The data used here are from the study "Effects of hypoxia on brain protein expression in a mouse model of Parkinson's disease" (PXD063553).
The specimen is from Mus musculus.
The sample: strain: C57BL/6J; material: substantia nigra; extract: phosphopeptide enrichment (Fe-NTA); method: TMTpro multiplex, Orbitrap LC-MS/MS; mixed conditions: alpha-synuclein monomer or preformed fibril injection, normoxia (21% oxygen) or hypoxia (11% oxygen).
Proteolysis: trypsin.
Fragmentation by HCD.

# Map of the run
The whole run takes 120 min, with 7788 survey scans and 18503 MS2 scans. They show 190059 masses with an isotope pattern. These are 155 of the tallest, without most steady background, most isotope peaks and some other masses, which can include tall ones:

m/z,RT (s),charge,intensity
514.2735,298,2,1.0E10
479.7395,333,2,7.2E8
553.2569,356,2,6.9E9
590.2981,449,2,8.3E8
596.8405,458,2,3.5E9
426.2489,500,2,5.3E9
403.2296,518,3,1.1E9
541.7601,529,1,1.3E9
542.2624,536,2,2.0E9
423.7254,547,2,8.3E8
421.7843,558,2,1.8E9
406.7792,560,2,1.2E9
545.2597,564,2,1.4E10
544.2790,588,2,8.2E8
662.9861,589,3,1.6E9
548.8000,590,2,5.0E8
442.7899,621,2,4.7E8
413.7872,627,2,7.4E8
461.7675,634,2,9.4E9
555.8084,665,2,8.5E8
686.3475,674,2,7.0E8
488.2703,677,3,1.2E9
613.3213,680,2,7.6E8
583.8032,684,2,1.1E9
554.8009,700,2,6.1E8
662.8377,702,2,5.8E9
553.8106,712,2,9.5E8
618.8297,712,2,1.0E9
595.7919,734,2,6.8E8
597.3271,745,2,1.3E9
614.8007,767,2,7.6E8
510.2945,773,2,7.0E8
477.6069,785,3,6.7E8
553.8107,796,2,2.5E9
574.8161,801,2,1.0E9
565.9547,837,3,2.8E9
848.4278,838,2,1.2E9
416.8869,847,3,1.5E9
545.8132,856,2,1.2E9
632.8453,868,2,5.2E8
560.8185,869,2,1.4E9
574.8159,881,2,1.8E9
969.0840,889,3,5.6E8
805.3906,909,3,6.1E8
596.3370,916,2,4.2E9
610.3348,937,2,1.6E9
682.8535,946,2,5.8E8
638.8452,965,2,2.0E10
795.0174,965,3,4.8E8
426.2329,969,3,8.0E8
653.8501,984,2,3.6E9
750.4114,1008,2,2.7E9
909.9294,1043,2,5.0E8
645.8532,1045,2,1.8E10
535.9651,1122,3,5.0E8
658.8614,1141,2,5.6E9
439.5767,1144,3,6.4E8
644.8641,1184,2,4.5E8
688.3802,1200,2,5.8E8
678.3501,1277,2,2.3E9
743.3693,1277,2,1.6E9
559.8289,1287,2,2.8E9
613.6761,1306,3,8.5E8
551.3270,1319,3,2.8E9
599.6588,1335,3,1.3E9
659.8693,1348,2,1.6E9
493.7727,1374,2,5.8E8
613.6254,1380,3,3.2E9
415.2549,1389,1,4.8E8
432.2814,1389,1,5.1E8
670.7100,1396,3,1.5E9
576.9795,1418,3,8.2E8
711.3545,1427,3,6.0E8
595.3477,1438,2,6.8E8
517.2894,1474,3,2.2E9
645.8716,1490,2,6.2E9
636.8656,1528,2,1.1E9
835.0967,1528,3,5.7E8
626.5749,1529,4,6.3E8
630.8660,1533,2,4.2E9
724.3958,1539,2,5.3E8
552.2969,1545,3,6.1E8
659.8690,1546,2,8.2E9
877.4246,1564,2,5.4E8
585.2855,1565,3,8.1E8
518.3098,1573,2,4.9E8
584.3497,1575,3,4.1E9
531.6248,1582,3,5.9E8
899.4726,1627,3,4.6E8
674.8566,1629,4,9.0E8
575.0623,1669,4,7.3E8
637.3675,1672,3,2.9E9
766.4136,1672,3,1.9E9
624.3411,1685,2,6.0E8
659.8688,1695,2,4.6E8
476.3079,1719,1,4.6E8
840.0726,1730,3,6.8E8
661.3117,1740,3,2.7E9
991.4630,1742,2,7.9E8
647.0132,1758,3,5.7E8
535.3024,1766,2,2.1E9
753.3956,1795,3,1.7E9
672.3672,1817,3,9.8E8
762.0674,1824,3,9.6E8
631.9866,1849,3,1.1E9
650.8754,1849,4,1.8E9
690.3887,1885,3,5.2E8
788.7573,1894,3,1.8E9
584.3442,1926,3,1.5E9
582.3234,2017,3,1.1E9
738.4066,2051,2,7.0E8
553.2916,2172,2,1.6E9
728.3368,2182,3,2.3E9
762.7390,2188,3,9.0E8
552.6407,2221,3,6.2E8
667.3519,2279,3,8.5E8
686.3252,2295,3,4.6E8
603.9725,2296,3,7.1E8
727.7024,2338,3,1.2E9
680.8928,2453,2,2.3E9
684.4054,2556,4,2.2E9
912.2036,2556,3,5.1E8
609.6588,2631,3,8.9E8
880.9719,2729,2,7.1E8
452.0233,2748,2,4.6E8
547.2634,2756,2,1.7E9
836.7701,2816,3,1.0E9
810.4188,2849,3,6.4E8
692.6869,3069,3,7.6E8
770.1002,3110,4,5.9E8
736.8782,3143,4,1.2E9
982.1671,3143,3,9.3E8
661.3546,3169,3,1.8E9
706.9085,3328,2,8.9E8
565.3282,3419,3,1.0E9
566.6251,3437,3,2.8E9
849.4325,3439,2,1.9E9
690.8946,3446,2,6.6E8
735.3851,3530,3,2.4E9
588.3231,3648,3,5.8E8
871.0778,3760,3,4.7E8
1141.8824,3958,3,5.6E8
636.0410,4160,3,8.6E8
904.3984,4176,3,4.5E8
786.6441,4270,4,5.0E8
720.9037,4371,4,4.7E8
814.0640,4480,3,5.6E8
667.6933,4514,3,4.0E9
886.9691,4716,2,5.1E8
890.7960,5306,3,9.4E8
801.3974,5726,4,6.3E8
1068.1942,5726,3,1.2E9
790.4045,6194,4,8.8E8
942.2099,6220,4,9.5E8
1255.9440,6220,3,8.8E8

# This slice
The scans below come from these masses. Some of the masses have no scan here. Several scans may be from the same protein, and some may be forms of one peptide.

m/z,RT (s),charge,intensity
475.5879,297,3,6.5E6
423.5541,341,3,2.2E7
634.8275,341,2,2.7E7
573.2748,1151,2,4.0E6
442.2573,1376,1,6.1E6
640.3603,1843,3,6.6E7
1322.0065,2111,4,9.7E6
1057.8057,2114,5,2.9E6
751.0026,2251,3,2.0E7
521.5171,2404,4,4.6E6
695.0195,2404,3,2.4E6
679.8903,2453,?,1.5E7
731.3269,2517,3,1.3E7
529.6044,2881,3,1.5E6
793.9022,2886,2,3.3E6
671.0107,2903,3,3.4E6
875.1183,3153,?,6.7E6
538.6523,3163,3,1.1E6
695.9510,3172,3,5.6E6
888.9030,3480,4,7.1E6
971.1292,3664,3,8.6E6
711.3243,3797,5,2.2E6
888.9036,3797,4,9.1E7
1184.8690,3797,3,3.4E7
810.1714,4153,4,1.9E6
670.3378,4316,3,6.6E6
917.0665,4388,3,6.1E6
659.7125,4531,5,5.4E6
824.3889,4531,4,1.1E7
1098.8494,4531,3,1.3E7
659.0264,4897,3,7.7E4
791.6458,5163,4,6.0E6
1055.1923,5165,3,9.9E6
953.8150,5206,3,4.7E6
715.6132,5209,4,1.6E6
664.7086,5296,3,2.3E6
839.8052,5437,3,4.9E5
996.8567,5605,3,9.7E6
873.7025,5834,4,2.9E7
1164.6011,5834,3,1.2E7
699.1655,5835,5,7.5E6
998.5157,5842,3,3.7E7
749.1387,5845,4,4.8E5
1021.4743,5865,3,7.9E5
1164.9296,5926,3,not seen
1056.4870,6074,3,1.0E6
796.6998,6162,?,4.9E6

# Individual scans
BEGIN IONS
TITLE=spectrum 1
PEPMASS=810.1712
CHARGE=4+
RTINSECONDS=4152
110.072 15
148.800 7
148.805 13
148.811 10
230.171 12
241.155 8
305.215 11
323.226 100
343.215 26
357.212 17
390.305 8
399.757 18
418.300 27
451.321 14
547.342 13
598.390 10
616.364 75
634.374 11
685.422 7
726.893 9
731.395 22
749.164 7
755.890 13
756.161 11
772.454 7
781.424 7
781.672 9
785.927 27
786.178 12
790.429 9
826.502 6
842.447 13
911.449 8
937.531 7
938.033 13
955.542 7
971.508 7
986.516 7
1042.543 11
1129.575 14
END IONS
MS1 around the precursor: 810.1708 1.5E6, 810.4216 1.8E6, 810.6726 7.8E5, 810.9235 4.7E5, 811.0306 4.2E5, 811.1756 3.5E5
Assignments:
  451.321 y1 +K[TMTpro]
  685.422 y3 +YA
  343.215 y3^2+
  772.454 y4 +S
  418.300 b1 +[TMTpro]-L
  547.342 b2 +E
  634.374 b3 +S
  616.364 b3-H2O
  390.305 a1
  110.072 Imm-H
  305.215 intact tag
Leading candidate: [TMTpro]-LESSVSERISRFDTM[Oxidation]HDGPSYAK[TMTpro] isolated at M+1
Assignment confidence: 85%
Also possible: other 15%

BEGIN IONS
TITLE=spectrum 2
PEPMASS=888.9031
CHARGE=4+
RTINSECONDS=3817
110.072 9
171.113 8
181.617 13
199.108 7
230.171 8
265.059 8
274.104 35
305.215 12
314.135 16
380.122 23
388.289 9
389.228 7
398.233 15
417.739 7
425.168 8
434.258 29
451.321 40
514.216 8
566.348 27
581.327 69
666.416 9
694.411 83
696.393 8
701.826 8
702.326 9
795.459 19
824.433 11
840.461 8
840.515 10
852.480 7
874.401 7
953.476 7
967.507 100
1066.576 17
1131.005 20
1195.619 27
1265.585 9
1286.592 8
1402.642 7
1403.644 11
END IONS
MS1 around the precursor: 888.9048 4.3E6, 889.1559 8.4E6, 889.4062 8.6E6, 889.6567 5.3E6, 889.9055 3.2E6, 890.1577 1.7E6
Assignments:
  451.321 y1 +K[TMTpro]
  566.348 y2 +D
  824.433 y4 +EE
  953.476 y5 +E
  434.258 b1 +[TMTpro]-E
  581.327 b2 +F
  694.411 b3 +I
  795.459 b4 +T
  852.480 b5 +G
  967.507 b6 +D
  1066.576 b7 +V
  1195.619 b8 +E
  1265.585 y8-H3PO4
  1402.642 y9-H3PO4
  701.826 y9-H3PO4^2+
  666.416 a3
  171.113 int. PT-CO
  199.108 int. PT
  274.104 int. TGD
  314.135 int. PTD
  514.216 int. PTDAE
  110.072 Imm-H
  305.215 intact tag
  702.326 y9-H3PO4^2+ iso1
  1403.644 y9-H3PO4 iso1
Leading candidate: [TMTpro]-EFITGDVEPTDAESAWHS[Phospho]ENEEEDK[TMTpro]
Assignment confidence: 98%

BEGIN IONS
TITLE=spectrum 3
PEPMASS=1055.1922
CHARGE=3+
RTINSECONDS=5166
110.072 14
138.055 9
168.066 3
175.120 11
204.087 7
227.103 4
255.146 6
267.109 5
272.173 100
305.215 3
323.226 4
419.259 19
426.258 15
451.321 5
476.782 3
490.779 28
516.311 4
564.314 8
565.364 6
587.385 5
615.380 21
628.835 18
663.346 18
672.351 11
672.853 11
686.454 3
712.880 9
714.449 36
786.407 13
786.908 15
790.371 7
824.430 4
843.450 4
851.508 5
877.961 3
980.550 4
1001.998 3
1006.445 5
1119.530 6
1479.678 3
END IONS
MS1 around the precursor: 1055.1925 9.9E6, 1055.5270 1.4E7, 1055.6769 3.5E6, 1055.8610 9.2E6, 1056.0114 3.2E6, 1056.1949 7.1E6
Assignments:
  175.120 y1 +R
  272.173 y2 +P
  790.371 y7
  1006.445 y9 +TD
  1119.530 y10 +I
  1479.678 y13 +SC[Carbamidomethyl]I
  419.259 b1 +[TMTpro]-N
  516.311 b2 +P
  615.380 b3 +V
  714.449 b4 +V
  851.508 b5 +H
  426.258 b5^2+
  980.550 b6 +E
  490.779 b6^2+
  564.314 b7^2+ +F
  628.835 b8^2+ +E
  672.351 b9^2+ +S
  786.407 b11^2+ +VE
  255.146 y2-NH3
  663.346 b9-H2O^2+
  712.880 b10-H2O^2+
  587.385 a3
  686.454 a4
  267.109 int. HE
  110.072 Imm-H
  305.215 intact tag
  672.853 b9^2+ iso1
  786.908 b11^2+ iso1
Leading candidate: [TMTpro]-NPVVHEFESVELSC[Carbamidomethyl]IITDSQTSDPR
Assignment confidence: 99%

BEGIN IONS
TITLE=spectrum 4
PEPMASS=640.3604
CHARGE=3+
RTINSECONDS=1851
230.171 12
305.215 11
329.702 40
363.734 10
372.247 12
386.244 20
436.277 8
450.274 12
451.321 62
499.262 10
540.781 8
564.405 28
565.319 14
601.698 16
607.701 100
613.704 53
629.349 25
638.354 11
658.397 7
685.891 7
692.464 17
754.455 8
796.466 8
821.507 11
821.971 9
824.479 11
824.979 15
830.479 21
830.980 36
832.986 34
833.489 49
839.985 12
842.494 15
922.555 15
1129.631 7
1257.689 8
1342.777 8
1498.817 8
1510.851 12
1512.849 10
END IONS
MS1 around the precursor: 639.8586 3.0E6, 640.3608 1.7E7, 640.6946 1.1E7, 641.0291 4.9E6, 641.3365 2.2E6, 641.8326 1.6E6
Assignments:
  451.321 y1 +K[TMTpro]
  564.405 y2 +I
  692.464 y3 +Q
  821.507 y4 +E
  922.555 y5 +T
  499.262 b5^2+
  658.397 b3-H3PO4
  329.702 b3-H3PO4^2+
  386.244 b4-H3PO4^2+
  450.274 b5-H3PO4^2+
  540.781 b6-H2O^2+
  1129.631 b7-H3PO4
  565.319 b7-H3PO4^2+
  1257.689 b8-H3PO4
  629.349 b8-H3PO4^2+
  685.891 b9-H3PO4^2+
  607.701 precursor-H3PO4^3+
  305.215 intact tag
Leading candidate: [TMTpro]-RQS[Phospho]LQTEQIK[TMTpro]
Assignment confidence: 99%

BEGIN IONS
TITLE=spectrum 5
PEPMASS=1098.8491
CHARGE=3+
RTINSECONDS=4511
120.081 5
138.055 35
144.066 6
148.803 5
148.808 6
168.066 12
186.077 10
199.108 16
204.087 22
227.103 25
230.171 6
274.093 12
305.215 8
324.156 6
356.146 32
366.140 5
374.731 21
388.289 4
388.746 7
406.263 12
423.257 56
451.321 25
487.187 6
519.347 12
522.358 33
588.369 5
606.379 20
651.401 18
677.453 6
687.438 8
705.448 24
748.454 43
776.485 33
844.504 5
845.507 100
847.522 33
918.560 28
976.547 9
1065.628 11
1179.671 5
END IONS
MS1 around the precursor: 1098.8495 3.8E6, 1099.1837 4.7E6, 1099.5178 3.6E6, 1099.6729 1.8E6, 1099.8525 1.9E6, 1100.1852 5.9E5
Assignments:
  451.321 y1 +K[TMTpro]
  522.358 y2 +A
  651.401 y3 +E
  748.454 y4 +P
  374.731 y4^2+
  845.507 y5 +P
  423.257 y5^2+
  976.547 y6 +M
  406.263 b1 +[TMTpro]-T
  519.347 b2 +L
  606.379 b3 +S
  705.448 b4 +V
  776.485 b5 +A
  847.522 b6 +A
  918.560 b7 +A
  1065.628 b8 +F
  1179.671 b9 +N
  588.369 b3-H2O
  687.438 b4-H2O
  677.453 a4
  199.108 int. EP-CO
  227.103 int. EP
  324.156 int. PPE
  356.146 int. EPE
  487.187 int. PEEM
  120.081 Imm-F
  305.215 intact tag
Leading candidate: [TMTpro]-TLSVAAAFNEDEDS[Phospho]EPEEMPPEAK[TMTpro]
Assignment confidence: 99%

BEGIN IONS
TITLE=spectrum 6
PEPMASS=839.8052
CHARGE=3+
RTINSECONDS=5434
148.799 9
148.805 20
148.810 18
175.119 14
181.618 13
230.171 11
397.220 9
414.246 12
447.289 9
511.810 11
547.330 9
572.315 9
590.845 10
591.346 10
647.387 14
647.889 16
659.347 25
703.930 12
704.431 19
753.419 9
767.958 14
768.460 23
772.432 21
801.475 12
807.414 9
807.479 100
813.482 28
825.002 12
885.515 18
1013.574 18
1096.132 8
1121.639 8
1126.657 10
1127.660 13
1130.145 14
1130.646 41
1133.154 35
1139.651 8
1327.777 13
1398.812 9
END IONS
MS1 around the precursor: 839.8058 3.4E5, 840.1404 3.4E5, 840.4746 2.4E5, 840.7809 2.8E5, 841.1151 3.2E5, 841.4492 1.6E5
Assignments:
  175.119 y1 +R
  414.246 y4 +PAA
  572.315 y6 +GT
  659.347 y7 +S
  772.432 y8 +L
  885.515 y9 +L
  1013.574 y10 +Q
  1126.657 y11 +L
  397.220 y4-NH3
  447.289 b3-H3PO4^2+
  511.810 b4-H3PO4^2+
  547.330 b5-H3PO4^2+
  590.845 b6-H3PO4^2+
  647.387 b7-H3PO4^2+
  703.930 b8-H3PO4^2+
  767.958 b9-H3PO4^2+
  591.346 b6-H3PO4^2+ iso1
  647.889 b7-H3PO4^2+ iso1
  704.431 b8-H3PO4^2+ iso1
  768.460 b9-H3PO4^2+ iso1
  1127.660 y11 iso1
Leading candidate: [TMTpro]-S[Phospho]K[TMTpro]SEASLLQLLSGTPAAR
Assignment confidence: 55%
Also possible: [TMTpro]-SK[TMTpro]S[Phospho]EASLLQLLSGTPAAR 40%
The fragments leave the site open.

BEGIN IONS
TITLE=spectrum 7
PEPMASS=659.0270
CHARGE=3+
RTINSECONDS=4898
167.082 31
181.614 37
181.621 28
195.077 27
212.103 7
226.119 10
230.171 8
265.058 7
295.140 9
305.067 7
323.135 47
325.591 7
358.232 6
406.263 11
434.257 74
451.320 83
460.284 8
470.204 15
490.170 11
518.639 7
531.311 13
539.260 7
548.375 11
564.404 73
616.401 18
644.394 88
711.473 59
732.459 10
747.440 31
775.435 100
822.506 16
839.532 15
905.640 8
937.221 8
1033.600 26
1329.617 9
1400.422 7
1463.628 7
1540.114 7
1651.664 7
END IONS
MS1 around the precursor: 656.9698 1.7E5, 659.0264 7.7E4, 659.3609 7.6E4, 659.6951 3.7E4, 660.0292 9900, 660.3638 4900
Assignments:
  451.320 y1 +K[TMTpro]
  564.404 y2 +I
  711.473 y3 +F
  839.532 y4 +Q
  434.257 b1 +[TMTpro]-E
  531.311 b2 +P
  644.394 b3 +L
  775.435 b4 +M
  822.506 y4-NH3
  460.284 y5-NH3^2+
  406.263 a1
  616.401 a3
  747.440 a4
  226.119 int. PQ
  265.058 int. PS[Phospho]
  490.170 int. PS[Phospho]PQ
Leading candidate: [TMTpro]-EPLMPS[Phospho]PQFIK[TMTpro]
Assignment confidence: 99%

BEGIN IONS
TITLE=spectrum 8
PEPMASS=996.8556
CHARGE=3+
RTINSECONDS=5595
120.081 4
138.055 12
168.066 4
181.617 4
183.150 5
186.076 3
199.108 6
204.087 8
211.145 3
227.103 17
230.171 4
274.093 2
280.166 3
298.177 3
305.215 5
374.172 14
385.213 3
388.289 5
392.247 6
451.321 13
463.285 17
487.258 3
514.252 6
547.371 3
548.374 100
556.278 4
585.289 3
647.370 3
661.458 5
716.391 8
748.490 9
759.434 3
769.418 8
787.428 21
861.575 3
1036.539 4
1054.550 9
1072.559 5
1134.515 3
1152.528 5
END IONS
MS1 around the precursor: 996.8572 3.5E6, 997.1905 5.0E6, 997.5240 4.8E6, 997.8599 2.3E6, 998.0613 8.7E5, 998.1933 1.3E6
Assignments:
  451.321 y1 +K[TMTpro]
  548.374 y2 +P
  661.458 y3 +I
  748.490 y4 +S
  861.575 y5 +L
  392.247 b1 +[TMTpro]-S
  463.285 b2 +A
  647.370 b4 +PS
  716.391 b5-H3PO4
  787.428 b6-H3PO4
  1072.559 b9-H3PO4
  1152.528 b9-H2O
  183.150 int. PL-CO
  199.108 int. TP
  211.145 int. PL
  227.103 int. PE
  280.166 int. PLS-H2O
  298.177 int. PLS
  374.172 int. PEF
  487.258 int. PEFL
  514.252 int. PLSTD
  585.289 int. PLSTDA
  120.081 Imm-F
  305.215 intact tag
Leading candidate: [TMTpro]-SAPSS[Phospho]APSTPLSTDAPEFLSIPK[TMTpro]
Assignment confidence: 75%
Also possible: [TMTpro]-SAPSSAPST[Phospho]PLSTDAPEFLSIPK[TMTpro] 10%; [TMTpro]-SAPSSAPS[Phospho]TPLSTDAPEFLSIPK[TMTpro] 10%
The fragments leave the site open.

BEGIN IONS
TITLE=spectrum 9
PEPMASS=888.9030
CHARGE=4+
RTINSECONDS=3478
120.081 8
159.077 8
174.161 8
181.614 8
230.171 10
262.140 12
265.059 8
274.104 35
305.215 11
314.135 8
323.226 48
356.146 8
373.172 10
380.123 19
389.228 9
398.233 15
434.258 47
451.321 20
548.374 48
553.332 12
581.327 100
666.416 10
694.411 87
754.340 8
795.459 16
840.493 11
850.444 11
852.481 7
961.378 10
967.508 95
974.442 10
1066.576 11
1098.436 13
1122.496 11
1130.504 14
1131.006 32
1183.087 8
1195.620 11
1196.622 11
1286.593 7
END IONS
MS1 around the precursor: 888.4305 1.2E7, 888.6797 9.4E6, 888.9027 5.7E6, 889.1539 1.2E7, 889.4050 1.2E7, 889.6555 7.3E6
Assignments:
  451.321 y1 +K[TMTpro]
  434.258 b1 +[TMTpro]-E
  581.327 b2 +F
  694.411 b3 +I
  795.459 b4 +T
  852.481 b5 +G
  967.508 b6 +D
  1066.576 b7 +V
  1195.620 b8 +E
  1130.504 y17-H3PO4^2+
  553.332 a2
  666.416 a3
  159.077 int. TG
  274.104 int. TGD
  314.135 int. PTD
  373.172 int. TGDV
  120.081 Imm-F
  305.215 intact tag
  1131.006 y17-H3PO4^2+ iso1
  1196.622 b8 iso1
Leading candidate: [TMTpro]-EFITGDVEPTDAES[Phospho]AWHSENEEEDK[TMTpro]
Assignment confidence: 35%
Also possible: [TMTpro]-EFITGDVEPTDAESAWHS[Phospho]ENEEEDK[TMTpro] 35%; [TMTpro]-EFITGDVEPT[Phospho]DAESAWHSENEEEDK[TMTpro] 20%
The fragments leave the site open.

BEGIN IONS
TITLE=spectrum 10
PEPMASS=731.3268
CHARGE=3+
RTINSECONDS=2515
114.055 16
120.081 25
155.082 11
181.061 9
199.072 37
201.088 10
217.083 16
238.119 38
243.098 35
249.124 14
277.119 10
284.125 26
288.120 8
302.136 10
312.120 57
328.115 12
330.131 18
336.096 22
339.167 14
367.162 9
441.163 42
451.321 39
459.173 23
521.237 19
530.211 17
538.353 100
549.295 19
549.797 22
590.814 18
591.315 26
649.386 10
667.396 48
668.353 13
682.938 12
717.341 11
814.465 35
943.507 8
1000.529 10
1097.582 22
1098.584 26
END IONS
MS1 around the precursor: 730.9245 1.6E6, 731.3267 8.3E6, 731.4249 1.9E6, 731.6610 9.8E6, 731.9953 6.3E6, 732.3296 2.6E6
Assignments:
  451.321 y1 +K[TMTpro]
  538.353 y2 +S
  667.396 y3 +E
  814.465 y4 +F
  943.507 y5 +E
  1000.529 y6 +G
  1097.582 y7 +P
  549.295 y7^2+
  114.055 b1 +[Acetyl]-A
  243.098 b2 +E
  330.131 b3 +S
  459.173 b4 +E
  530.211 b5 +A
  649.386 y3-H2O
  590.814 y8-H3PO4^2+
  312.120 b3-H2O
  441.163 b4-H2O
  302.136 a3
  155.082 int. PG
  199.072 int. ES-H2O
  201.088 int. EA
  217.083 int. ES
  249.124 int. EF-CO
  277.119 int. EF
  284.125 int. PGE
  288.120 int. SEA
  336.096 int. PGT[Phospho]
  120.081 Imm-F
  549.797 y7^2+ iso1
  1098.584 y7 iso1
Leading candidate: [Acetyl]-AESEAETPGT[Phospho]PGEFESK[TMTpro]
Assignment confidence: 75%
Also possible: [Acetyl]-AESEAET[Phospho]PGTPGEFESK[TMTpro] 25%
The fragments leave the site open.

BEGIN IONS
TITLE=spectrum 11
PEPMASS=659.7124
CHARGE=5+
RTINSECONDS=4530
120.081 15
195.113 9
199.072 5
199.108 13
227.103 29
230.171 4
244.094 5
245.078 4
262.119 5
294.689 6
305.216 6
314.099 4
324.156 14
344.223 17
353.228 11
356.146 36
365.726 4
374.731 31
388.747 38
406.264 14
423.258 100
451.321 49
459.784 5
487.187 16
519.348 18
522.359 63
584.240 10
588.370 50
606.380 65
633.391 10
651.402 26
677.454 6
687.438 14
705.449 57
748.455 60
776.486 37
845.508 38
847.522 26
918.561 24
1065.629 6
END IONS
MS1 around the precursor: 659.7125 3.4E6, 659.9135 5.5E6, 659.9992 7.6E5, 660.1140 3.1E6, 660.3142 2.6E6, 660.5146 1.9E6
Same neutral mass as scan 5, at another charge and at about the same time. The peaks in common include scan 5's b8, y1, y2, y3, y4, y4^2+, y5 and y5^2+.
Assignments:
  451.321 y1 +K[TMTpro]
  522.359 y2 +A
  651.402 y3 +E
  748.455 y4 +P
  374.731 y4^2+
  845.508 y5 +P
  423.258 y5^2+
  406.264 b1 +[TMTpro]-T
  519.348 b2 +L
  606.380 b3 +S
  705.449 b4 +V
  776.486 b5 +A
  847.522 b6 +A
  918.561 b7 +A
  1065.629 b8 +F
  633.391 y3-H2O
  365.726 y4-H2O^2+
  588.370 b3-H2O
  687.438 b4-H2O
  677.454 a4
  195.113 int. PP
  199.108 int. EP-CO
  227.103 int. EP
  244.094 int. NE
  245.078 int. ED
  262.119 int. FN
  324.156 int. PPE
  356.146 int. EPE
  487.187 int. PEEM
  584.240 int. PEEMP
  120.081 Imm-F
  305.216 intact tag
Leading candidate: [TMTpro]-TLSVAAAFNEDEDS[Phospho]EPEEMPPEAK[TMTpro]
Assignment confidence: 99%

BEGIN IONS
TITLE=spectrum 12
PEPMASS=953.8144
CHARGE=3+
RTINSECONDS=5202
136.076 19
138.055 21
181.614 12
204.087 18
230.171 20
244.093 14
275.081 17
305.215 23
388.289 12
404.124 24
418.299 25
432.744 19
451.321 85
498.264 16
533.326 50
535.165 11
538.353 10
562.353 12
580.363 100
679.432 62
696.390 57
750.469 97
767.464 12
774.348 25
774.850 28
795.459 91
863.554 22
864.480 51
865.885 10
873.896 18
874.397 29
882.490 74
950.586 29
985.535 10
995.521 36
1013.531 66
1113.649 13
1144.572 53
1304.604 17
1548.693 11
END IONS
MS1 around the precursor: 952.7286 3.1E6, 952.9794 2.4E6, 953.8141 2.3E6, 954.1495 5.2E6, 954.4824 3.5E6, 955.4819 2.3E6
Assignments:
  451.321 y1 +K[TMTpro]
  580.363 y2 +E
  679.432 y3 +V
  750.469 y4 +A
  863.554 y5 +I
  950.586 y6 +S
  1113.649 y7 +Y
  418.299 b1 +[TMTpro]-L
  533.326 b2 +D
  696.390 b3 +Y
  795.459 b4 +V
  882.490 b5 +S
  1013.531 b6 +M
  1144.572 b7 +M
  1304.604 b8 +C[Carbamidomethyl]
  562.353 y2-H2O
  864.480 b5-H2O
  995.521 b6-H2O
  767.464 a4
  985.535 a6
  244.093 int. NE
  275.081 int. C[Carbamidomethyl]N
  404.124 int. C[Carbamidomethyl]NE
  535.165 int. MC[Carbamidomethyl]NE
  136.076 Imm-Y
  305.215 intact tag
Leading candidate: [TMTpro]-LDYVSMMC[Carbamidomethyl]NEQAYSIAVEK[TMTpro]
Assignment confidence: 99%

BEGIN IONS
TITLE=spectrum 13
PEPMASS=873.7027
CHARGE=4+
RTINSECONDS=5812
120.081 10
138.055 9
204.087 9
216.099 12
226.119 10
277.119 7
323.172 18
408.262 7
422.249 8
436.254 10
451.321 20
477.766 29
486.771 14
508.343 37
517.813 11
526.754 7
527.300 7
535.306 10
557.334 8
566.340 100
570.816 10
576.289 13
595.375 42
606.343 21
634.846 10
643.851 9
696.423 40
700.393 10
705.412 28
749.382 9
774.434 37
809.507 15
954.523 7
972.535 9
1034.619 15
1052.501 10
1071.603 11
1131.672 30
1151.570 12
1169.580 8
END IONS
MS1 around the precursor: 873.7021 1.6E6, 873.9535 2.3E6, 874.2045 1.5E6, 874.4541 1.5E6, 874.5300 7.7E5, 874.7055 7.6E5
Assignments:
  451.321 y1 +K[TMTpro]
  508.343 y2 +G
  595.375 y3 +S
  696.423 y4 +T
  809.507 y5 +L
  1034.619 y8 +PGA
  517.813 y8^2+
  1131.672 y9 +P
  566.340 y9^2+
  535.306 b2 +[TMTpro]-TE
  606.343 b3 +A
  705.412 b4 +V
  1169.580 b8
  557.334 y9-H2O^2+
  774.434 b5-H3PO4
  972.535 b7-H3PO4
  1052.501 b7-H2O
  1071.603 b8-H3PO4
  1151.570 b8-H2O
  216.099 int. SQ
  226.119 int. PGA
  277.119 int. FE
  323.172 int. PPGA
  436.254 int. PPGAL
  120.081 Imm-F
Leading candidate: [TMTpro]-TEAVS[Phospho]PTVSQLSAVFENSEPPGALTSGK[TMTpro]
Assignment confidence: 99%

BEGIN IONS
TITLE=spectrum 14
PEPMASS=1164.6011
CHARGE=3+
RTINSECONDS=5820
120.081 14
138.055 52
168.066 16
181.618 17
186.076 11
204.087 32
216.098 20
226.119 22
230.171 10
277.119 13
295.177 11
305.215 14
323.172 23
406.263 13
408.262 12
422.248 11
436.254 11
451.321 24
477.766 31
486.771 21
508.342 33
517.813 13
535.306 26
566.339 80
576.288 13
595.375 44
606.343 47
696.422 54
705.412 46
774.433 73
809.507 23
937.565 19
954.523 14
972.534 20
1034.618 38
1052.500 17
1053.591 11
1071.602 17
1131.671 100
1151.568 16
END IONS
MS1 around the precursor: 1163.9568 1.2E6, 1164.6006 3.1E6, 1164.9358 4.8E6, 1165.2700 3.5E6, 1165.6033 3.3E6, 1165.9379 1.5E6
The same neutral mass as scan 13, at another charge and at about the same time. Shared peaks include that scan's y2, y3, y4, y5, y8, y8^2+, y9 and y9^2+.
Assignments:
  451.321 y1 +K[TMTpro]
  508.342 y2 +G
  595.375 y3 +S
  696.422 y4 +T
  809.507 y5 +L
  937.565 y7 +GA
  1034.618 y8 +P
  517.813 y8^2+
  1131.671 y9 +P
  566.339 y9^2+
  406.263 b1 +[TMTpro]-T
  535.306 b2 +E
  606.343 b3 +A
  705.412 b4 +V
  774.433 b5-H3PO4
  972.534 b7-H3PO4
  1052.500 b7-H2O
  1071.602 b8-H3PO4
  1151.568 b8-H2O
  216.098 int. SQ
  226.119 int. PGA
  277.119 int. FE
  323.172 int. PPGA
  436.254 int. PPGAL
  120.081 Imm-F
  305.215 intact tag
Leading candidate: [TMTpro]-TEAVS[Phospho]PTVSQLSAVFENSEPPGALTSGK[TMTpro]
Assignment confidence: 99%

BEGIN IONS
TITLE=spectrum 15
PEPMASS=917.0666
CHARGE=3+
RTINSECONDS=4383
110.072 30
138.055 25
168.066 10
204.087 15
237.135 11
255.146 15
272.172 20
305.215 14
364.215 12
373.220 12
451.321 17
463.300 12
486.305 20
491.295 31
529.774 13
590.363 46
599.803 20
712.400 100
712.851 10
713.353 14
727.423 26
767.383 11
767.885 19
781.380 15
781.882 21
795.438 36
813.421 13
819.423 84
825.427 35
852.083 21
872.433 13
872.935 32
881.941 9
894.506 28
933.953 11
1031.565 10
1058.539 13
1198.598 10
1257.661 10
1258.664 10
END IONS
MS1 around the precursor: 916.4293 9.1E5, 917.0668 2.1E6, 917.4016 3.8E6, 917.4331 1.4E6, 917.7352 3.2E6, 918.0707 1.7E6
Assignments: none
Leading candidate: not identified

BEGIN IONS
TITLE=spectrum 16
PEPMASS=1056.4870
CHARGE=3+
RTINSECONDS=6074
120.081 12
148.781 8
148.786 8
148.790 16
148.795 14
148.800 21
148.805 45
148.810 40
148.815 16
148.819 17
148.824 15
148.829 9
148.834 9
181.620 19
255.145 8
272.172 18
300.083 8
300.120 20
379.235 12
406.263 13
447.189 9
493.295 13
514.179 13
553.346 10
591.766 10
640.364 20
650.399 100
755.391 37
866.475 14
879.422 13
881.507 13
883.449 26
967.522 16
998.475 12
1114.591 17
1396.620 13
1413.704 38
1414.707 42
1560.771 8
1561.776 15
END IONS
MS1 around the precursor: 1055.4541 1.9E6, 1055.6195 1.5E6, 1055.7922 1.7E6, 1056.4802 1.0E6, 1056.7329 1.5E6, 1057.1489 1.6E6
Assignments:
  272.172 y2 +PR
  553.346 y5 +PAL
  650.399 y6 +P
  866.475 y8 +SE
  967.522 y9 +T
  1114.591 y10 +F
  1413.704 y13 +PSD
  1560.771 y14 +F
  406.263 b1 +[TMTpro]-T
  493.295 b2 +S
  640.364 b3 +F
  755.391 b4 +D
  883.449 b5 +Q
  998.475 b6 +D
  255.145 y2-NH3
  1396.620 b10-H3PO4
  300.120 int. PSD
  379.235 int. PPAL
  447.189 int. FPSD
  120.081 Imm-F
  1414.707 y13 iso1
  1561.776 y14 iso1
Leading candidate: [TMTpro]-TSFDQDS[Phospho]DVDIFPSDFTSEPPALPR
Assignment confidence: 99%

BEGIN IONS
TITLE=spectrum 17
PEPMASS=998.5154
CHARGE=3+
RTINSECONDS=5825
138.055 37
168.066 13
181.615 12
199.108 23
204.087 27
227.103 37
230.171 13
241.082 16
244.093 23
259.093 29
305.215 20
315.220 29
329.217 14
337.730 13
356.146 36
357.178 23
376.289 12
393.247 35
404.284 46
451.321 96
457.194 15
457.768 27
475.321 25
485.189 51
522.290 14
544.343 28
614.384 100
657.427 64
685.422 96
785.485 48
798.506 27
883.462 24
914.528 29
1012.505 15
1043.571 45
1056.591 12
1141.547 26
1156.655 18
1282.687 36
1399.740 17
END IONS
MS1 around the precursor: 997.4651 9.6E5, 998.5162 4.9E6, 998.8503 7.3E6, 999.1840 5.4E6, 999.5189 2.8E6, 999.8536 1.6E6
Assignments:
  451.321 y1 +K[TMTpro]
  614.384 y2 +Y
  685.422 y3 +A
  798.506 y4 +I
  1056.591 y6 +EE
  1282.687 y8 +PE
  404.284 b1 +[TMTpro]-V
  475.321 b2 +A
  883.462 b5 +S[Phospho]LQ
  1012.505 b6 +E
  1141.547 b7 +E
  544.343 b3-H3PO4
  657.427 b4-H3PO4
  785.485 b5-H3PO4
  914.528 b6-H3PO4
  1043.571 b7-H3PO4
  1156.655 b8-H3PO4
  1399.740 b10-H3PO4
  376.289 a1
  199.108 int. TP
  227.103 int. PE
  241.082 int. EE-H2O
  244.093 int. QD
  259.093 int. EE
  356.146 int. PEE
  357.178 int. LQD
  457.194 int. TPEE
  485.189 int. PEEE
  305.215 intact tag
Leading candidate: [TMTpro]-VAS[Phospho]LQEELQDITPEEEIAYK[TMTpro]
Assignment confidence: 99%

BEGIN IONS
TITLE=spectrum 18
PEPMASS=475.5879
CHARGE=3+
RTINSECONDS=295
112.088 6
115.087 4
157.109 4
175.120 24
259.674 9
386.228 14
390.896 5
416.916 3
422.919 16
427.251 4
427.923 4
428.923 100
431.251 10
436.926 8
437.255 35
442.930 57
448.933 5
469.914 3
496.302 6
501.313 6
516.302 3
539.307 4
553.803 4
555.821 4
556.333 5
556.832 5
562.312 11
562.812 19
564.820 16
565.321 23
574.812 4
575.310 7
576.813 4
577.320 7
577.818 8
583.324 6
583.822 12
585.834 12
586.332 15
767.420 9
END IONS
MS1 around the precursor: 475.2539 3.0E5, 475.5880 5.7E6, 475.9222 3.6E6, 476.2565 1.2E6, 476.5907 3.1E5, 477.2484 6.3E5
Assignments:
  175.120 y1 +R
  556.333 y4 +PQR
  259.674 b2^2+ +[TMTpro]-GR
  157.109 y1-H2O
  539.307 y4-NH3
  501.313 b2-NH3
  386.228 b5-H3PO4^2+
  442.930 precursor-H3PO4^3+
  469.914 precursor-NH3^3+
  112.088 Imm-R-NH3
Leading candidate: [TMTpro]-GRPSS[Phospho]PQRR
Assignment confidence: 50%
Also possible: [TMTpro]-GRPS[Phospho]SPQRR 5%; other 45%
The fragments leave the site open.

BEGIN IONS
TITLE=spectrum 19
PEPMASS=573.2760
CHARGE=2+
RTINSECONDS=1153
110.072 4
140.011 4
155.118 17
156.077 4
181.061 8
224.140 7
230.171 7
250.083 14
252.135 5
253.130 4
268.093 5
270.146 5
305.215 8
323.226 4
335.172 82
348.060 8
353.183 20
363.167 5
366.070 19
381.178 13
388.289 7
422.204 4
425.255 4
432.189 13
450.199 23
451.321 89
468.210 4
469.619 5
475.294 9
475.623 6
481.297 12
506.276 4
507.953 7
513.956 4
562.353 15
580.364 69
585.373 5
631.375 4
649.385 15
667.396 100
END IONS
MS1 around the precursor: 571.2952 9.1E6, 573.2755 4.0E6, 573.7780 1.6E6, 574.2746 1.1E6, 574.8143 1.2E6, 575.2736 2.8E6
Assignments:
  451.321 y1 +K[TMTpro]
  580.364 y2 +E
  562.353 y2-H2O
  468.210 b5-H3PO4
  305.215 intact tag
Leading candidate: [Acetyl]-S[Phospho]AEGVEK[TMTpro]
Assignment confidence: 30%
Also possible: other 70%

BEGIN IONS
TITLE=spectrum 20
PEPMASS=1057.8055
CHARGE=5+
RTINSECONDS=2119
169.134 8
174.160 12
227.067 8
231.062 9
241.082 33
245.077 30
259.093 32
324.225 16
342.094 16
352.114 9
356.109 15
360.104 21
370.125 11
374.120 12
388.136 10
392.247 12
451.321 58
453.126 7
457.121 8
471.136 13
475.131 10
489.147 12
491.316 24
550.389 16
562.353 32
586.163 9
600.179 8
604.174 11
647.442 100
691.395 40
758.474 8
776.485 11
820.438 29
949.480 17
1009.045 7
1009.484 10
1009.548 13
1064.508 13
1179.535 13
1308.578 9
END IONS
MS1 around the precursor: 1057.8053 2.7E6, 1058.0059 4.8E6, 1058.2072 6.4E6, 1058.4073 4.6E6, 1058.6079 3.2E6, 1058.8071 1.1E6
Assignments:
  451.321 y1 +K[TMTpro]
  550.389 y2 +V
  647.442 y3 +P
  324.225 y3^2+
  776.485 y4 +E
  392.247 b1 +[TMTpro]-S
  491.316 b2 +V
  562.353 b3 +A
  691.395 b4 +E
  820.438 b5 +E
  949.480 b6 +E
  1064.508 b7 +D
  1179.535 b8 +D
  1308.578 b9 +E
  758.474 y4-H2O
  227.067 int. ED-H2O
  231.062 int. DD
  241.082 int. EE-H2O
  245.077 int. ED
  259.093 int. EE
  342.094 int. EDD-H2O
  356.109 int. EED-H2O
  360.104 int. EDD
  370.125 int. EEE-H2O
  374.120 int. EED
  388.136 int. EEE
  475.131 int. DEDD
  489.147 int. EEDD
Leading candidate: [TMTpro]-SVAEEEDDEEEDEDDEDEDDEEEDDEDDDEEEEEEEPVK[TMTpro]
Assignment confidence: 90%

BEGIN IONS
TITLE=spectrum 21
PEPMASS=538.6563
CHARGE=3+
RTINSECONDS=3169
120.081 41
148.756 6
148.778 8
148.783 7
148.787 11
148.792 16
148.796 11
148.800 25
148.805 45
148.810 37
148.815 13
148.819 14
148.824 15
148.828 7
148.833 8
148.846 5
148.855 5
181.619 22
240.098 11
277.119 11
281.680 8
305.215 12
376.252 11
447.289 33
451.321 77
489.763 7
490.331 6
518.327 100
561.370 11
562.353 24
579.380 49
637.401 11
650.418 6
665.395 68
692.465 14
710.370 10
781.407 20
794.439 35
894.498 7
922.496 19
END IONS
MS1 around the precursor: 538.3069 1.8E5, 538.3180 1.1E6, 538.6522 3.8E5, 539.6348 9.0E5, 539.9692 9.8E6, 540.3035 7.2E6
Assignments:
  451.321 y1 +K[TMTpro]
  579.380 y2 +Q
  692.465 y3 +L
  376.252 b1 +[TMTpro]-A
  447.289 b2 +A
  518.327 b3 +A
  665.395 b4 +F
  794.439 b5 +E
  922.496 b6 +Q
  561.370 y2-H2O
  562.353 y2-NH3
  281.680 y2-NH3^2+
  490.331 a3
  637.401 a4
  894.498 a6
  277.119 int. FE
  120.081 Imm-F
  305.215 intact tag
Leading candidate: [TMTpro]-AAAFEQLQK[TMTpro]
Assignment confidence: 99%

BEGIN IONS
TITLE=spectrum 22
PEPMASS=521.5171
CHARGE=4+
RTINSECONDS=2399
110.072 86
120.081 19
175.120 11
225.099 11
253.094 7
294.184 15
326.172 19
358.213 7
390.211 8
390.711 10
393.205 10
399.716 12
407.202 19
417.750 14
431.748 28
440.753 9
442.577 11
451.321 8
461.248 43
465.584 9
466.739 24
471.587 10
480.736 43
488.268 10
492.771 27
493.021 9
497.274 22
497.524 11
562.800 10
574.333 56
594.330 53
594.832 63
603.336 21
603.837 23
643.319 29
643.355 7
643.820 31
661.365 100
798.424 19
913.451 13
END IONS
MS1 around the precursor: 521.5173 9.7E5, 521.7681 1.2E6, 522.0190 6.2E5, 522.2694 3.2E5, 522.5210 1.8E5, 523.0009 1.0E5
Assignments:
  175.120 y1 +R
  390.211 y3 +QS
  461.248 y4 +A
  574.333 y5 +L
  661.365 y6 +S
  798.424 y7 +H
  399.716 y7^2+
  913.451 y8 +D
  407.202 b5^2+
  480.736 b6^2+ +F
  643.319 b9^2+ +PLD
  643.355 y6-H2O
  390.711 y7-H2O^2+
  294.184 b3-H3PO4^2+
  358.213 b5-H3PO4^2+
  431.748 b6-H3PO4^2+
  594.330 b9-H3PO4^2+
  225.099 int. HS
  253.094 int. DH
  326.172 int. PLD
  110.072 Imm-H
  120.081 Imm-F
  594.832 b9-H3PO4^2+ iso1
  643.820 b9^2+ iso1
Leading candidate: [TMTpro]-RGS[Phospho]GAFPLDHSLAQSR
Assignment confidence: 99%

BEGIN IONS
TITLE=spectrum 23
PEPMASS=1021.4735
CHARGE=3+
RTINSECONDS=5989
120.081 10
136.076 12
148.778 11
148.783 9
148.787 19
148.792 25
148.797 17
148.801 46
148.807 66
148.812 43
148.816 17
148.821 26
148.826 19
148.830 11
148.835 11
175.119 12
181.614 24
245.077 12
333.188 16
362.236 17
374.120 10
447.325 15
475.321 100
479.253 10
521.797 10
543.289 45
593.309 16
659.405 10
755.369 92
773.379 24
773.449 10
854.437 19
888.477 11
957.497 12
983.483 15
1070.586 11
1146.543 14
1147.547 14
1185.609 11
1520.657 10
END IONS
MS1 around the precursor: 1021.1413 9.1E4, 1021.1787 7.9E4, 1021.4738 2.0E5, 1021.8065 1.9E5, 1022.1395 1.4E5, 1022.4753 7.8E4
Assignments: none
Leading candidate: no peptide assigned

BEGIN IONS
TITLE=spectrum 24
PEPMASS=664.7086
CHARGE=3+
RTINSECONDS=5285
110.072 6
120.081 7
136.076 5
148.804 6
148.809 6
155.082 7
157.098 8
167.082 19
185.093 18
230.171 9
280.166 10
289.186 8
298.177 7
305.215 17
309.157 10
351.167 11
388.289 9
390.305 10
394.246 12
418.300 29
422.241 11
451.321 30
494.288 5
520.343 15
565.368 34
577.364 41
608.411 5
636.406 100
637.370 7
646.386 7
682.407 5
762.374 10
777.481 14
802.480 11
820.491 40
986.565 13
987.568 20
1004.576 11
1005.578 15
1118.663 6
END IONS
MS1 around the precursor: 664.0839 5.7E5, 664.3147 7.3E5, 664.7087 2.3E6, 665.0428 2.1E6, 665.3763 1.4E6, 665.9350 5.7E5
Assignments:
  451.321 y1 +K[TMTpro]
  762.374 y4 +SGS[Phospho]
  418.300 b1 +[TMTpro]-I
  565.368 b2 +F
  636.406 b3 +A
  820.491 b5 +PS
  1004.576 b7 +PS
  520.343 y2-H3PO4
  577.364 y3-H3PO4
  289.186 y3-H3PO4^2+
  777.481 y5-H3PO4
  802.480 b5-H2O
  986.565 b7-H2O
  390.305 a1
  608.411 a3
  157.098 int. PS-CO
  167.082 int. PS-H2O
  185.093 int. PS
  280.166 int. PSL-H2O
  298.177 int. PSL
  120.081 Imm-F
  305.215 intact tag
Leading candidate: [TMTpro]-IFAPSPSLLSGS[Phospho]K[TMTpro]
Assignment confidence: 99%

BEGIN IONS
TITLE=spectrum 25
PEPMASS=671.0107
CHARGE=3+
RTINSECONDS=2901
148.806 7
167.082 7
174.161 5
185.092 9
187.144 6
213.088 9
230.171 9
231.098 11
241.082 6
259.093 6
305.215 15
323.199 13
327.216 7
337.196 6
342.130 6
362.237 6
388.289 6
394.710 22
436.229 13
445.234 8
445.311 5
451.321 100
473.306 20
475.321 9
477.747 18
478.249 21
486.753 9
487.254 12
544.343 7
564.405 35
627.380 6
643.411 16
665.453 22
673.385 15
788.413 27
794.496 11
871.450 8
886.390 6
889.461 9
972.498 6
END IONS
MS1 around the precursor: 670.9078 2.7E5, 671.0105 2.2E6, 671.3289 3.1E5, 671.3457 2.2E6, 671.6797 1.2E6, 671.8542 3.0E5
Assignments:
  451.321 y1 +K[TMTpro]
  564.405 y2 +L
  665.453 y3 +T
  794.496 y4 +E
  362.237 b1 +[TMTpro]-G
  475.321 b2 +L
  886.390 b5 +S[Phospho]ED
  544.343 b3-H3PO4
  673.385 b4-H3PO4
  788.413 b5-H3PO4
  889.461 b6-H3PO4
  213.088 int. TE-H2O
  231.098 int. TE
  241.082 int. EE-H2O
  259.093 int. EE
  305.215 intact tag
Leading candidate: [TMTpro]-GLS[Phospho]EDTTEETLK[TMTpro]
Assignment confidence: 99%

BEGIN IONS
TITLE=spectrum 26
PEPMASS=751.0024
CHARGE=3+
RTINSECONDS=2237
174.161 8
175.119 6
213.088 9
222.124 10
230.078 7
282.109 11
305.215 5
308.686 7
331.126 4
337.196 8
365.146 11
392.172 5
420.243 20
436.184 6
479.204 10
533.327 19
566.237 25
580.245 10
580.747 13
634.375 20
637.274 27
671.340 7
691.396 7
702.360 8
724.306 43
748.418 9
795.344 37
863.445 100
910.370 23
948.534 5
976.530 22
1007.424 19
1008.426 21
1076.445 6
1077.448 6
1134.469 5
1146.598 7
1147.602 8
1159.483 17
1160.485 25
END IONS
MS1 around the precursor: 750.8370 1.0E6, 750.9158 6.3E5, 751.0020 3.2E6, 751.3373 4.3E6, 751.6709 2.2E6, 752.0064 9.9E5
Assignments:
  175.119 y1 +R
  392.172 y3 +C[Carbamidomethyl]G
  479.204 y4 +S
  566.237 y5 +S
  637.274 y6 +A
  724.306 y7 +S
  795.344 y8 +A
  910.370 y9 +D
  1007.424 y10 +P
  420.243 b1 +[TMTpro]-D
  533.327 b2 +L
  634.375 b3 +T
  691.396 b4 +G
  748.418 b5 +G
  863.445 b6 +D
  976.530 b7 +L
  1076.445 y11-H3PO4
  1146.598 b9-H3PO4
  948.534 a7
  213.088 int. PD
  230.078 int. GGD
  331.126 int. TGGD
  305.215 intact tag
  1008.426 y10 iso1
  1077.448 y11-H3PO4 iso1
  1147.602 b9-H3PO4 iso1
Leading candidate: [TMTpro]-DLTGGDLTS[Phospho]PDASASSC[Carbamidomethyl]GR
Assignment confidence: 95%

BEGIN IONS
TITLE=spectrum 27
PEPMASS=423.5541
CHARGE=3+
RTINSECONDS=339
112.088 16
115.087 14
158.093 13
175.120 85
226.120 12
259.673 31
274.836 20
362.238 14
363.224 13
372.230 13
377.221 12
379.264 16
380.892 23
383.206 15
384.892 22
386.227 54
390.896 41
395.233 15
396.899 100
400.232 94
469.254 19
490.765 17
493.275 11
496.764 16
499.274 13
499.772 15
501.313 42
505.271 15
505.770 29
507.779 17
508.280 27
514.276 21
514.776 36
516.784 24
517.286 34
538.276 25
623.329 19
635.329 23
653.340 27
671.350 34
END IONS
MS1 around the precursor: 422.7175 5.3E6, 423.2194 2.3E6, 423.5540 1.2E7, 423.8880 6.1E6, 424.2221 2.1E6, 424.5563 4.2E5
Assignments:
  175.120 y1 +R
  400.232 y3 +PQ
  362.238 b1 +[TMTpro]-G
  259.673 b2^2+ +R
  158.093 y1-NH3
  383.206 y3-NH3
  469.254 y4-H3PO4
  653.340 y6-H3PO4
  501.313 b2-NH3
  386.227 b5-H3PO4^2+
  390.896 precursor-H3PO4^3+
  112.088 Imm-R-NH3
Leading candidate: [TMTpro]-GRPSS[Phospho]PQR
Assignment confidence: 95%

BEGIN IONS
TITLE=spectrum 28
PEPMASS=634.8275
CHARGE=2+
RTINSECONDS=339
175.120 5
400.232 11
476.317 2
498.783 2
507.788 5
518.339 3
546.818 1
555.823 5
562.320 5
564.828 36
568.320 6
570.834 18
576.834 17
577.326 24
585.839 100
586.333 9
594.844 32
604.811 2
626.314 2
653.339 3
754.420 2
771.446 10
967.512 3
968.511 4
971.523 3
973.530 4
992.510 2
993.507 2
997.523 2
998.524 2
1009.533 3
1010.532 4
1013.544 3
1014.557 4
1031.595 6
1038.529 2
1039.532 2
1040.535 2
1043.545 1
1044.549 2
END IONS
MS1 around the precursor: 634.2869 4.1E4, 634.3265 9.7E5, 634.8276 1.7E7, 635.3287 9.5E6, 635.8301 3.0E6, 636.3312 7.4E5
Assignments:
  175.120 y1 +R
  400.232 y3 +PQ
  518.339 b2 +[TMTpro]-GR
  653.339 y6-H3PO4
  771.446 b5-H3PO4
  498.783 b7-H3PO4^2+
  585.839 precursor-H3PO4^2+
  626.314 precursor-NH3^2+
Leading candidate: [TMTpro]-GRPSS[Phospho]PQR
Assignment confidence: 75%
Also possible: [TMTpro]-GRPS[Phospho]SPQR 10%
The fragments leave the site open.

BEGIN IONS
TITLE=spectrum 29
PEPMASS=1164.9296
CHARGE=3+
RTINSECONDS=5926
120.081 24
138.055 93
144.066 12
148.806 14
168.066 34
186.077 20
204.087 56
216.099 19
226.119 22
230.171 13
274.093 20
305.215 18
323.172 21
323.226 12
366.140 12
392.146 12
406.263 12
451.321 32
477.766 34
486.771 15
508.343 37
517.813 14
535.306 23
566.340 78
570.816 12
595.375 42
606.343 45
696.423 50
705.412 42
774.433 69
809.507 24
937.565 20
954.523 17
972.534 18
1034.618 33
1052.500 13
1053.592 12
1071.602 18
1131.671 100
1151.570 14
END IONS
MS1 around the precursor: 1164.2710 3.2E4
Assignments:
  451.321 y1 +K[TMTpro]
  508.343 y2 +G
  595.375 y3 +S
  696.423 y4 +T
  809.507 y5 +L
  937.565 y7 +GA
  1034.618 y8 +P
  517.813 y8^2+
  1131.671 y9 +P
  566.340 y9^2+
  406.263 b1 +[TMTpro]-T
  535.306 b2 +E
  606.343 b3 +A
  705.412 b4 +V
  774.433 b5-H3PO4
  972.534 b7-H3PO4
  1052.500 b7-H2O
  1071.602 b8-H3PO4
  1151.570 b8-H2O
  216.099 int. SQ
  226.119 int. PGA
  323.172 int. PPGA
  120.081 Imm-F
  305.215 intact tag
Leading candidate: [TMTpro]-TEAVS[Phospho]PTVSQLSAVFENSEPPGALTSGK[TMTpro] isolated at M+1
Assignment confidence: 85%
Also possible: other 15%

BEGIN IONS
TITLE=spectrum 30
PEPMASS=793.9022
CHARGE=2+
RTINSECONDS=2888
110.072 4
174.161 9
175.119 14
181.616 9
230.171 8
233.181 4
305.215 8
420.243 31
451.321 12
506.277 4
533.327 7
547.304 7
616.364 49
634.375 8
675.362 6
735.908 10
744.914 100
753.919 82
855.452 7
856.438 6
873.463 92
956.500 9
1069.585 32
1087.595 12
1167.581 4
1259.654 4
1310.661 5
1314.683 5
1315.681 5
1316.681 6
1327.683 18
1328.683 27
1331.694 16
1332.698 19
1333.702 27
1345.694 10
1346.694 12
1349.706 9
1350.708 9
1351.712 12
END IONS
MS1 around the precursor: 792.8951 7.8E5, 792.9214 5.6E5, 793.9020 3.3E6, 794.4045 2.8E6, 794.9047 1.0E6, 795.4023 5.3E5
Assignments:
  175.119 y1 +R
  547.304 y4 +C[Carbamidomethyl]VL
  675.362 y5 +Q
  873.463 y7 +PT
  420.243 b1 +[TMTpro]-D
  533.327 b2 +L
  855.452 y7-H2O
  856.438 y7-NH3
  956.500 y8-H3PO4
  1069.585 y9-H3PO4
  616.364 b3-H3PO4
  744.914 precursor-H3PO4^2+
  305.215 intact tag
Leading candidate: [TMTpro]-DLT[Phospho]PTQC[Carbamidomethyl]VLR
Assignment confidence: 99%

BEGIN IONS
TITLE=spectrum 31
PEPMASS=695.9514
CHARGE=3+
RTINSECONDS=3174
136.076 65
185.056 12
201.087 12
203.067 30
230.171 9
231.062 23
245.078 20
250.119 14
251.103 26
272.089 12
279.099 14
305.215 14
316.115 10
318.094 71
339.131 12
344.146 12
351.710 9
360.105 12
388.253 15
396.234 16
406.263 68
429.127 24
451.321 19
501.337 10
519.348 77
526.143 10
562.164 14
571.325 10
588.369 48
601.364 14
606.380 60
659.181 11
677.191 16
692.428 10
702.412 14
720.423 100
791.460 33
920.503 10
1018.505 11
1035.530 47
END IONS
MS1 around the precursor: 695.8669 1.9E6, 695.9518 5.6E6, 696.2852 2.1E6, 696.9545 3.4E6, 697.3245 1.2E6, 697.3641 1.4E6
Assignments:
  406.263 b1 +[TMTpro]-T
  519.348 b2 +L
  606.380 b3 +S
  720.423 b4 +N
  791.460 b5 +A
  920.503 b6 +E
  1035.530 b7 +D
  203.067 y2-H3PO4
  318.094 y3-H3PO4
  562.164 y5-H3PO4
  677.191 y6-H3PO4
  501.337 b2-H2O
  588.369 b3-H2O
  702.412 b4-H2O
  1018.505 b7-NH3
  692.428 a4
  201.087 int. AE
  231.062 int. DD
  245.078 int. ED
  251.103 int. DY-CO
  279.099 int. DY
  316.115 int. AED
  344.146 int. LDD
  360.105 int. DDE
  136.076 Imm-Y
  305.215 intact tag
Leading candidate: [TMTpro]-TLSNAEDYLDDEDS[Phospho]D
Assignment confidence: 99%

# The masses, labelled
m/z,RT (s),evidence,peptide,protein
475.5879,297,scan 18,[TMTpro]-GRPSS[Phospho]PQRR (only a guess),"Ppp1r9a, if the peptide is right"
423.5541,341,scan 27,[TMTpro]-GRPSS[Phospho]PQR,Ppp1r9a
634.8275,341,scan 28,[TMTpro]-GRPSS[Phospho]PQR (site uncertain),Ppp1r9a
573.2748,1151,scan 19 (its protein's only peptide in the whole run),[Acetyl]-S[Phospho]AEGVEK[TMTpro] (only a guess),"Setmar, if the peptide is right (rests on one peptide)"
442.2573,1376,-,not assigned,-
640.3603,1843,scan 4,[TMTpro]-RQS[Phospho]LQTEQIK[TMTpro],Ankrd34b
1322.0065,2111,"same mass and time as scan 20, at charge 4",[TMTpro]-SVAEEEDDEEEDEDDEDEDDEEEDDEDDDEEEEEEEPVK[TMTpro],Ncl
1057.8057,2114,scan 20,[TMTpro]-SVAEEEDDEEEDEDDEDEDDEEEDDEDDDEEEEEEEPVK[TMTpro],Ncl
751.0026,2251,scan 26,[TMTpro]-DLTGGDLTS[Phospho]PDASASSC[Carbamidomethyl]GR,Ppp1r9a
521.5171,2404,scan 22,[TMTpro]-RGS[Phospho]GAFPLDHSLAQSR,Ankrd34b
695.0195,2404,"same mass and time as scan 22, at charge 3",[TMTpro]-RGS[Phospho]GAFPLDHSLAQSR,Ankrd34b
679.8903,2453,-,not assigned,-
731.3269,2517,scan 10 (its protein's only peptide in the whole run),[Acetyl]-AESEAETPGT[Phospho]PGEFESK[TMTpro] (site uncertain),Sult4a1 (rests on one peptide)
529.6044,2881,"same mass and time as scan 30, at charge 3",[TMTpro]-DLT[Phospho]PTQC[Carbamidomethyl]VLR,Map3k12
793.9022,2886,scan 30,[TMTpro]-DLT[Phospho]PTQC[Carbamidomethyl]VLR,Map3k12
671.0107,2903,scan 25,[TMTpro]-GLS[Phospho]EDTTEETLK[TMTpro],Ncl
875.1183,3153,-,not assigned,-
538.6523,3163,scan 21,[TMTpro]-AAAFEQLQK[TMTpro],Tomm70
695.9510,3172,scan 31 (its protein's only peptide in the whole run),[TMTpro]-TLSNAEDYLDDEDS[Phospho]D,Ostf1 (rests on one peptide)
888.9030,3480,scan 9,[TMTpro]-EFITGDVEPTDAES[Phospho]AWHSENEEEDK[TMTpro] (site uncertain),Nap1l4
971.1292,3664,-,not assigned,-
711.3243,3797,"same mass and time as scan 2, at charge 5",[TMTpro]-EFITGDVEPTDAESAWHS[Phospho]ENEEEDK[TMTpro],Nap1l4
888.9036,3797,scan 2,[TMTpro]-EFITGDVEPTDAESAWHS[Phospho]ENEEEDK[TMTpro],Nap1l4
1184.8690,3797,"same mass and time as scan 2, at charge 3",[TMTpro]-EFITGDVEPTDAESAWHS[Phospho]ENEEEDK[TMTpro],Nap1l4
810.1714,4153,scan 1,[TMTpro]-LESSVSERISRFDTM[Oxidation]HDGPSYAK[TMTpro] isolated at M+1,Ppp1r9a
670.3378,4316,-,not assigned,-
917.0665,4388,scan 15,not assigned,-
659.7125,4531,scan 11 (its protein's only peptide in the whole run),[TMTpro]-TLSVAAAFNEDEDS[Phospho]EPEEMPPEAK[TMTpro],Pcnp (rests on one peptide)
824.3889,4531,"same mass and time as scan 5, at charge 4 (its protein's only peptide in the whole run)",[TMTpro]-TLSVAAAFNEDEDS[Phospho]EPEEMPPEAK[TMTpro],Pcnp (rests on one peptide)
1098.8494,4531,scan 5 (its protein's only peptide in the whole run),[TMTpro]-TLSVAAAFNEDEDS[Phospho]EPEEMPPEAK[TMTpro],Pcnp (rests on one peptide)
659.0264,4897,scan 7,[TMTpro]-EPLMPS[Phospho]PQFIK[TMTpro],Tomm70
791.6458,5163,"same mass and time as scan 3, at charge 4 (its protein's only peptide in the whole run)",[TMTpro]-NPVVHEFESVELSC[Carbamidomethyl]IITDSQTSDPR,Jam3 (rests on one peptide)
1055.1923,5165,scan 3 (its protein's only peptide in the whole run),[TMTpro]-NPVVHEFESVELSC[Carbamidomethyl]IITDSQTSDPR,Jam3 (rests on one peptide)
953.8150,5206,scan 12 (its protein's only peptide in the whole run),[TMTpro]-LDYVSMMC[Carbamidomethyl]NEQAYSIAVEK[TMTpro],Ndufs2 (rests on one peptide)
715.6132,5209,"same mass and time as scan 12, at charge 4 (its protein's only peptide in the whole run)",[TMTpro]-LDYVSMMC[Carbamidomethyl]NEQAYSIAVEK[TMTpro],Ndufs2 (rests on one peptide)
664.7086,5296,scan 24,[TMTpro]-IFAPSPSLLSGS[Phospho]K[TMTpro],Ankrd34b
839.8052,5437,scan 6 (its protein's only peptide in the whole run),[TMTpro]-S[Phospho]K[TMTpro]SEASLLQLLSGTPAAR (site uncertain),Plekhg5 (rests on one peptide)
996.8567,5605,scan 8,[TMTpro]-SAPSS[Phospho]APSTPLSTDAPEFLSIPK[TMTpro] (site uncertain),Pitpnc1
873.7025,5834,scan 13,[TMTpro]-TEAVS[Phospho]PTVSQLSAVFENSEPPGALTSGK[TMTpro],Ppp1r9a
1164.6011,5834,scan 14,[TMTpro]-TEAVS[Phospho]PTVSQLSAVFENSEPPGALTSGK[TMTpro],Ppp1r9a
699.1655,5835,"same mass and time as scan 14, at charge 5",[TMTpro]-TEAVS[Phospho]PTVSQLSAVFENSEPPGALTSGK[TMTpro],Ppp1r9a
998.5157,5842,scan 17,[TMTpro]-VAS[Phospho]LQEELQDITPEEEIAYK[TMTpro],Ankrd34b
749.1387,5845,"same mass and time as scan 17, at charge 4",[TMTpro]-VAS[Phospho]LQEELQDITPEEEIAYK[TMTpro],Ankrd34b
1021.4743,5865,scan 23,not assigned,-
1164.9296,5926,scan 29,[TMTpro]-TEAVS[Phospho]PTVSQLSAVFENSEPPGALTSGK[TMTpro] isolated at M+1,Ppp1r9a
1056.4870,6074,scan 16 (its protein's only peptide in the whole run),[TMTpro]-TSFDQDS[Phospho]DVDIFPSDFTSEPPALPR,Top2b (rests on one peptide)
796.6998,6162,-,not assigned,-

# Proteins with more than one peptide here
- Scans 1, 13, 14, 26, 27, 28 and 29: 4 peptides of Neurabin-1 (Ppp1r9a, H3BJD6). These scans cover residues 91-98, 116-138, 195-222 and 364-382 of its 1292 residues. Scan 18 may belong here too.
- Scans 4, 17, 22 and 24: 4 peptides of Ankyrin repeat domain-containing protein 34B (Ankrd34b, Q3UUF8). These scans cover residues 258-277, 390-402, 424-439 and 494-503 of its 508 residues.
- Scans 7 and 21: 2 peptides of Mitochondrial import receptor subunit TOM70 (Tomm70, Q9CZW5). These scans cover residues 163-171 and 251-261 of its 611 residues.
- Scans 20 and 25: 2 peptides of Nucleolin (Ncl, P09405). These scans cover residues 238-276 and 575-586 of its 707 residues.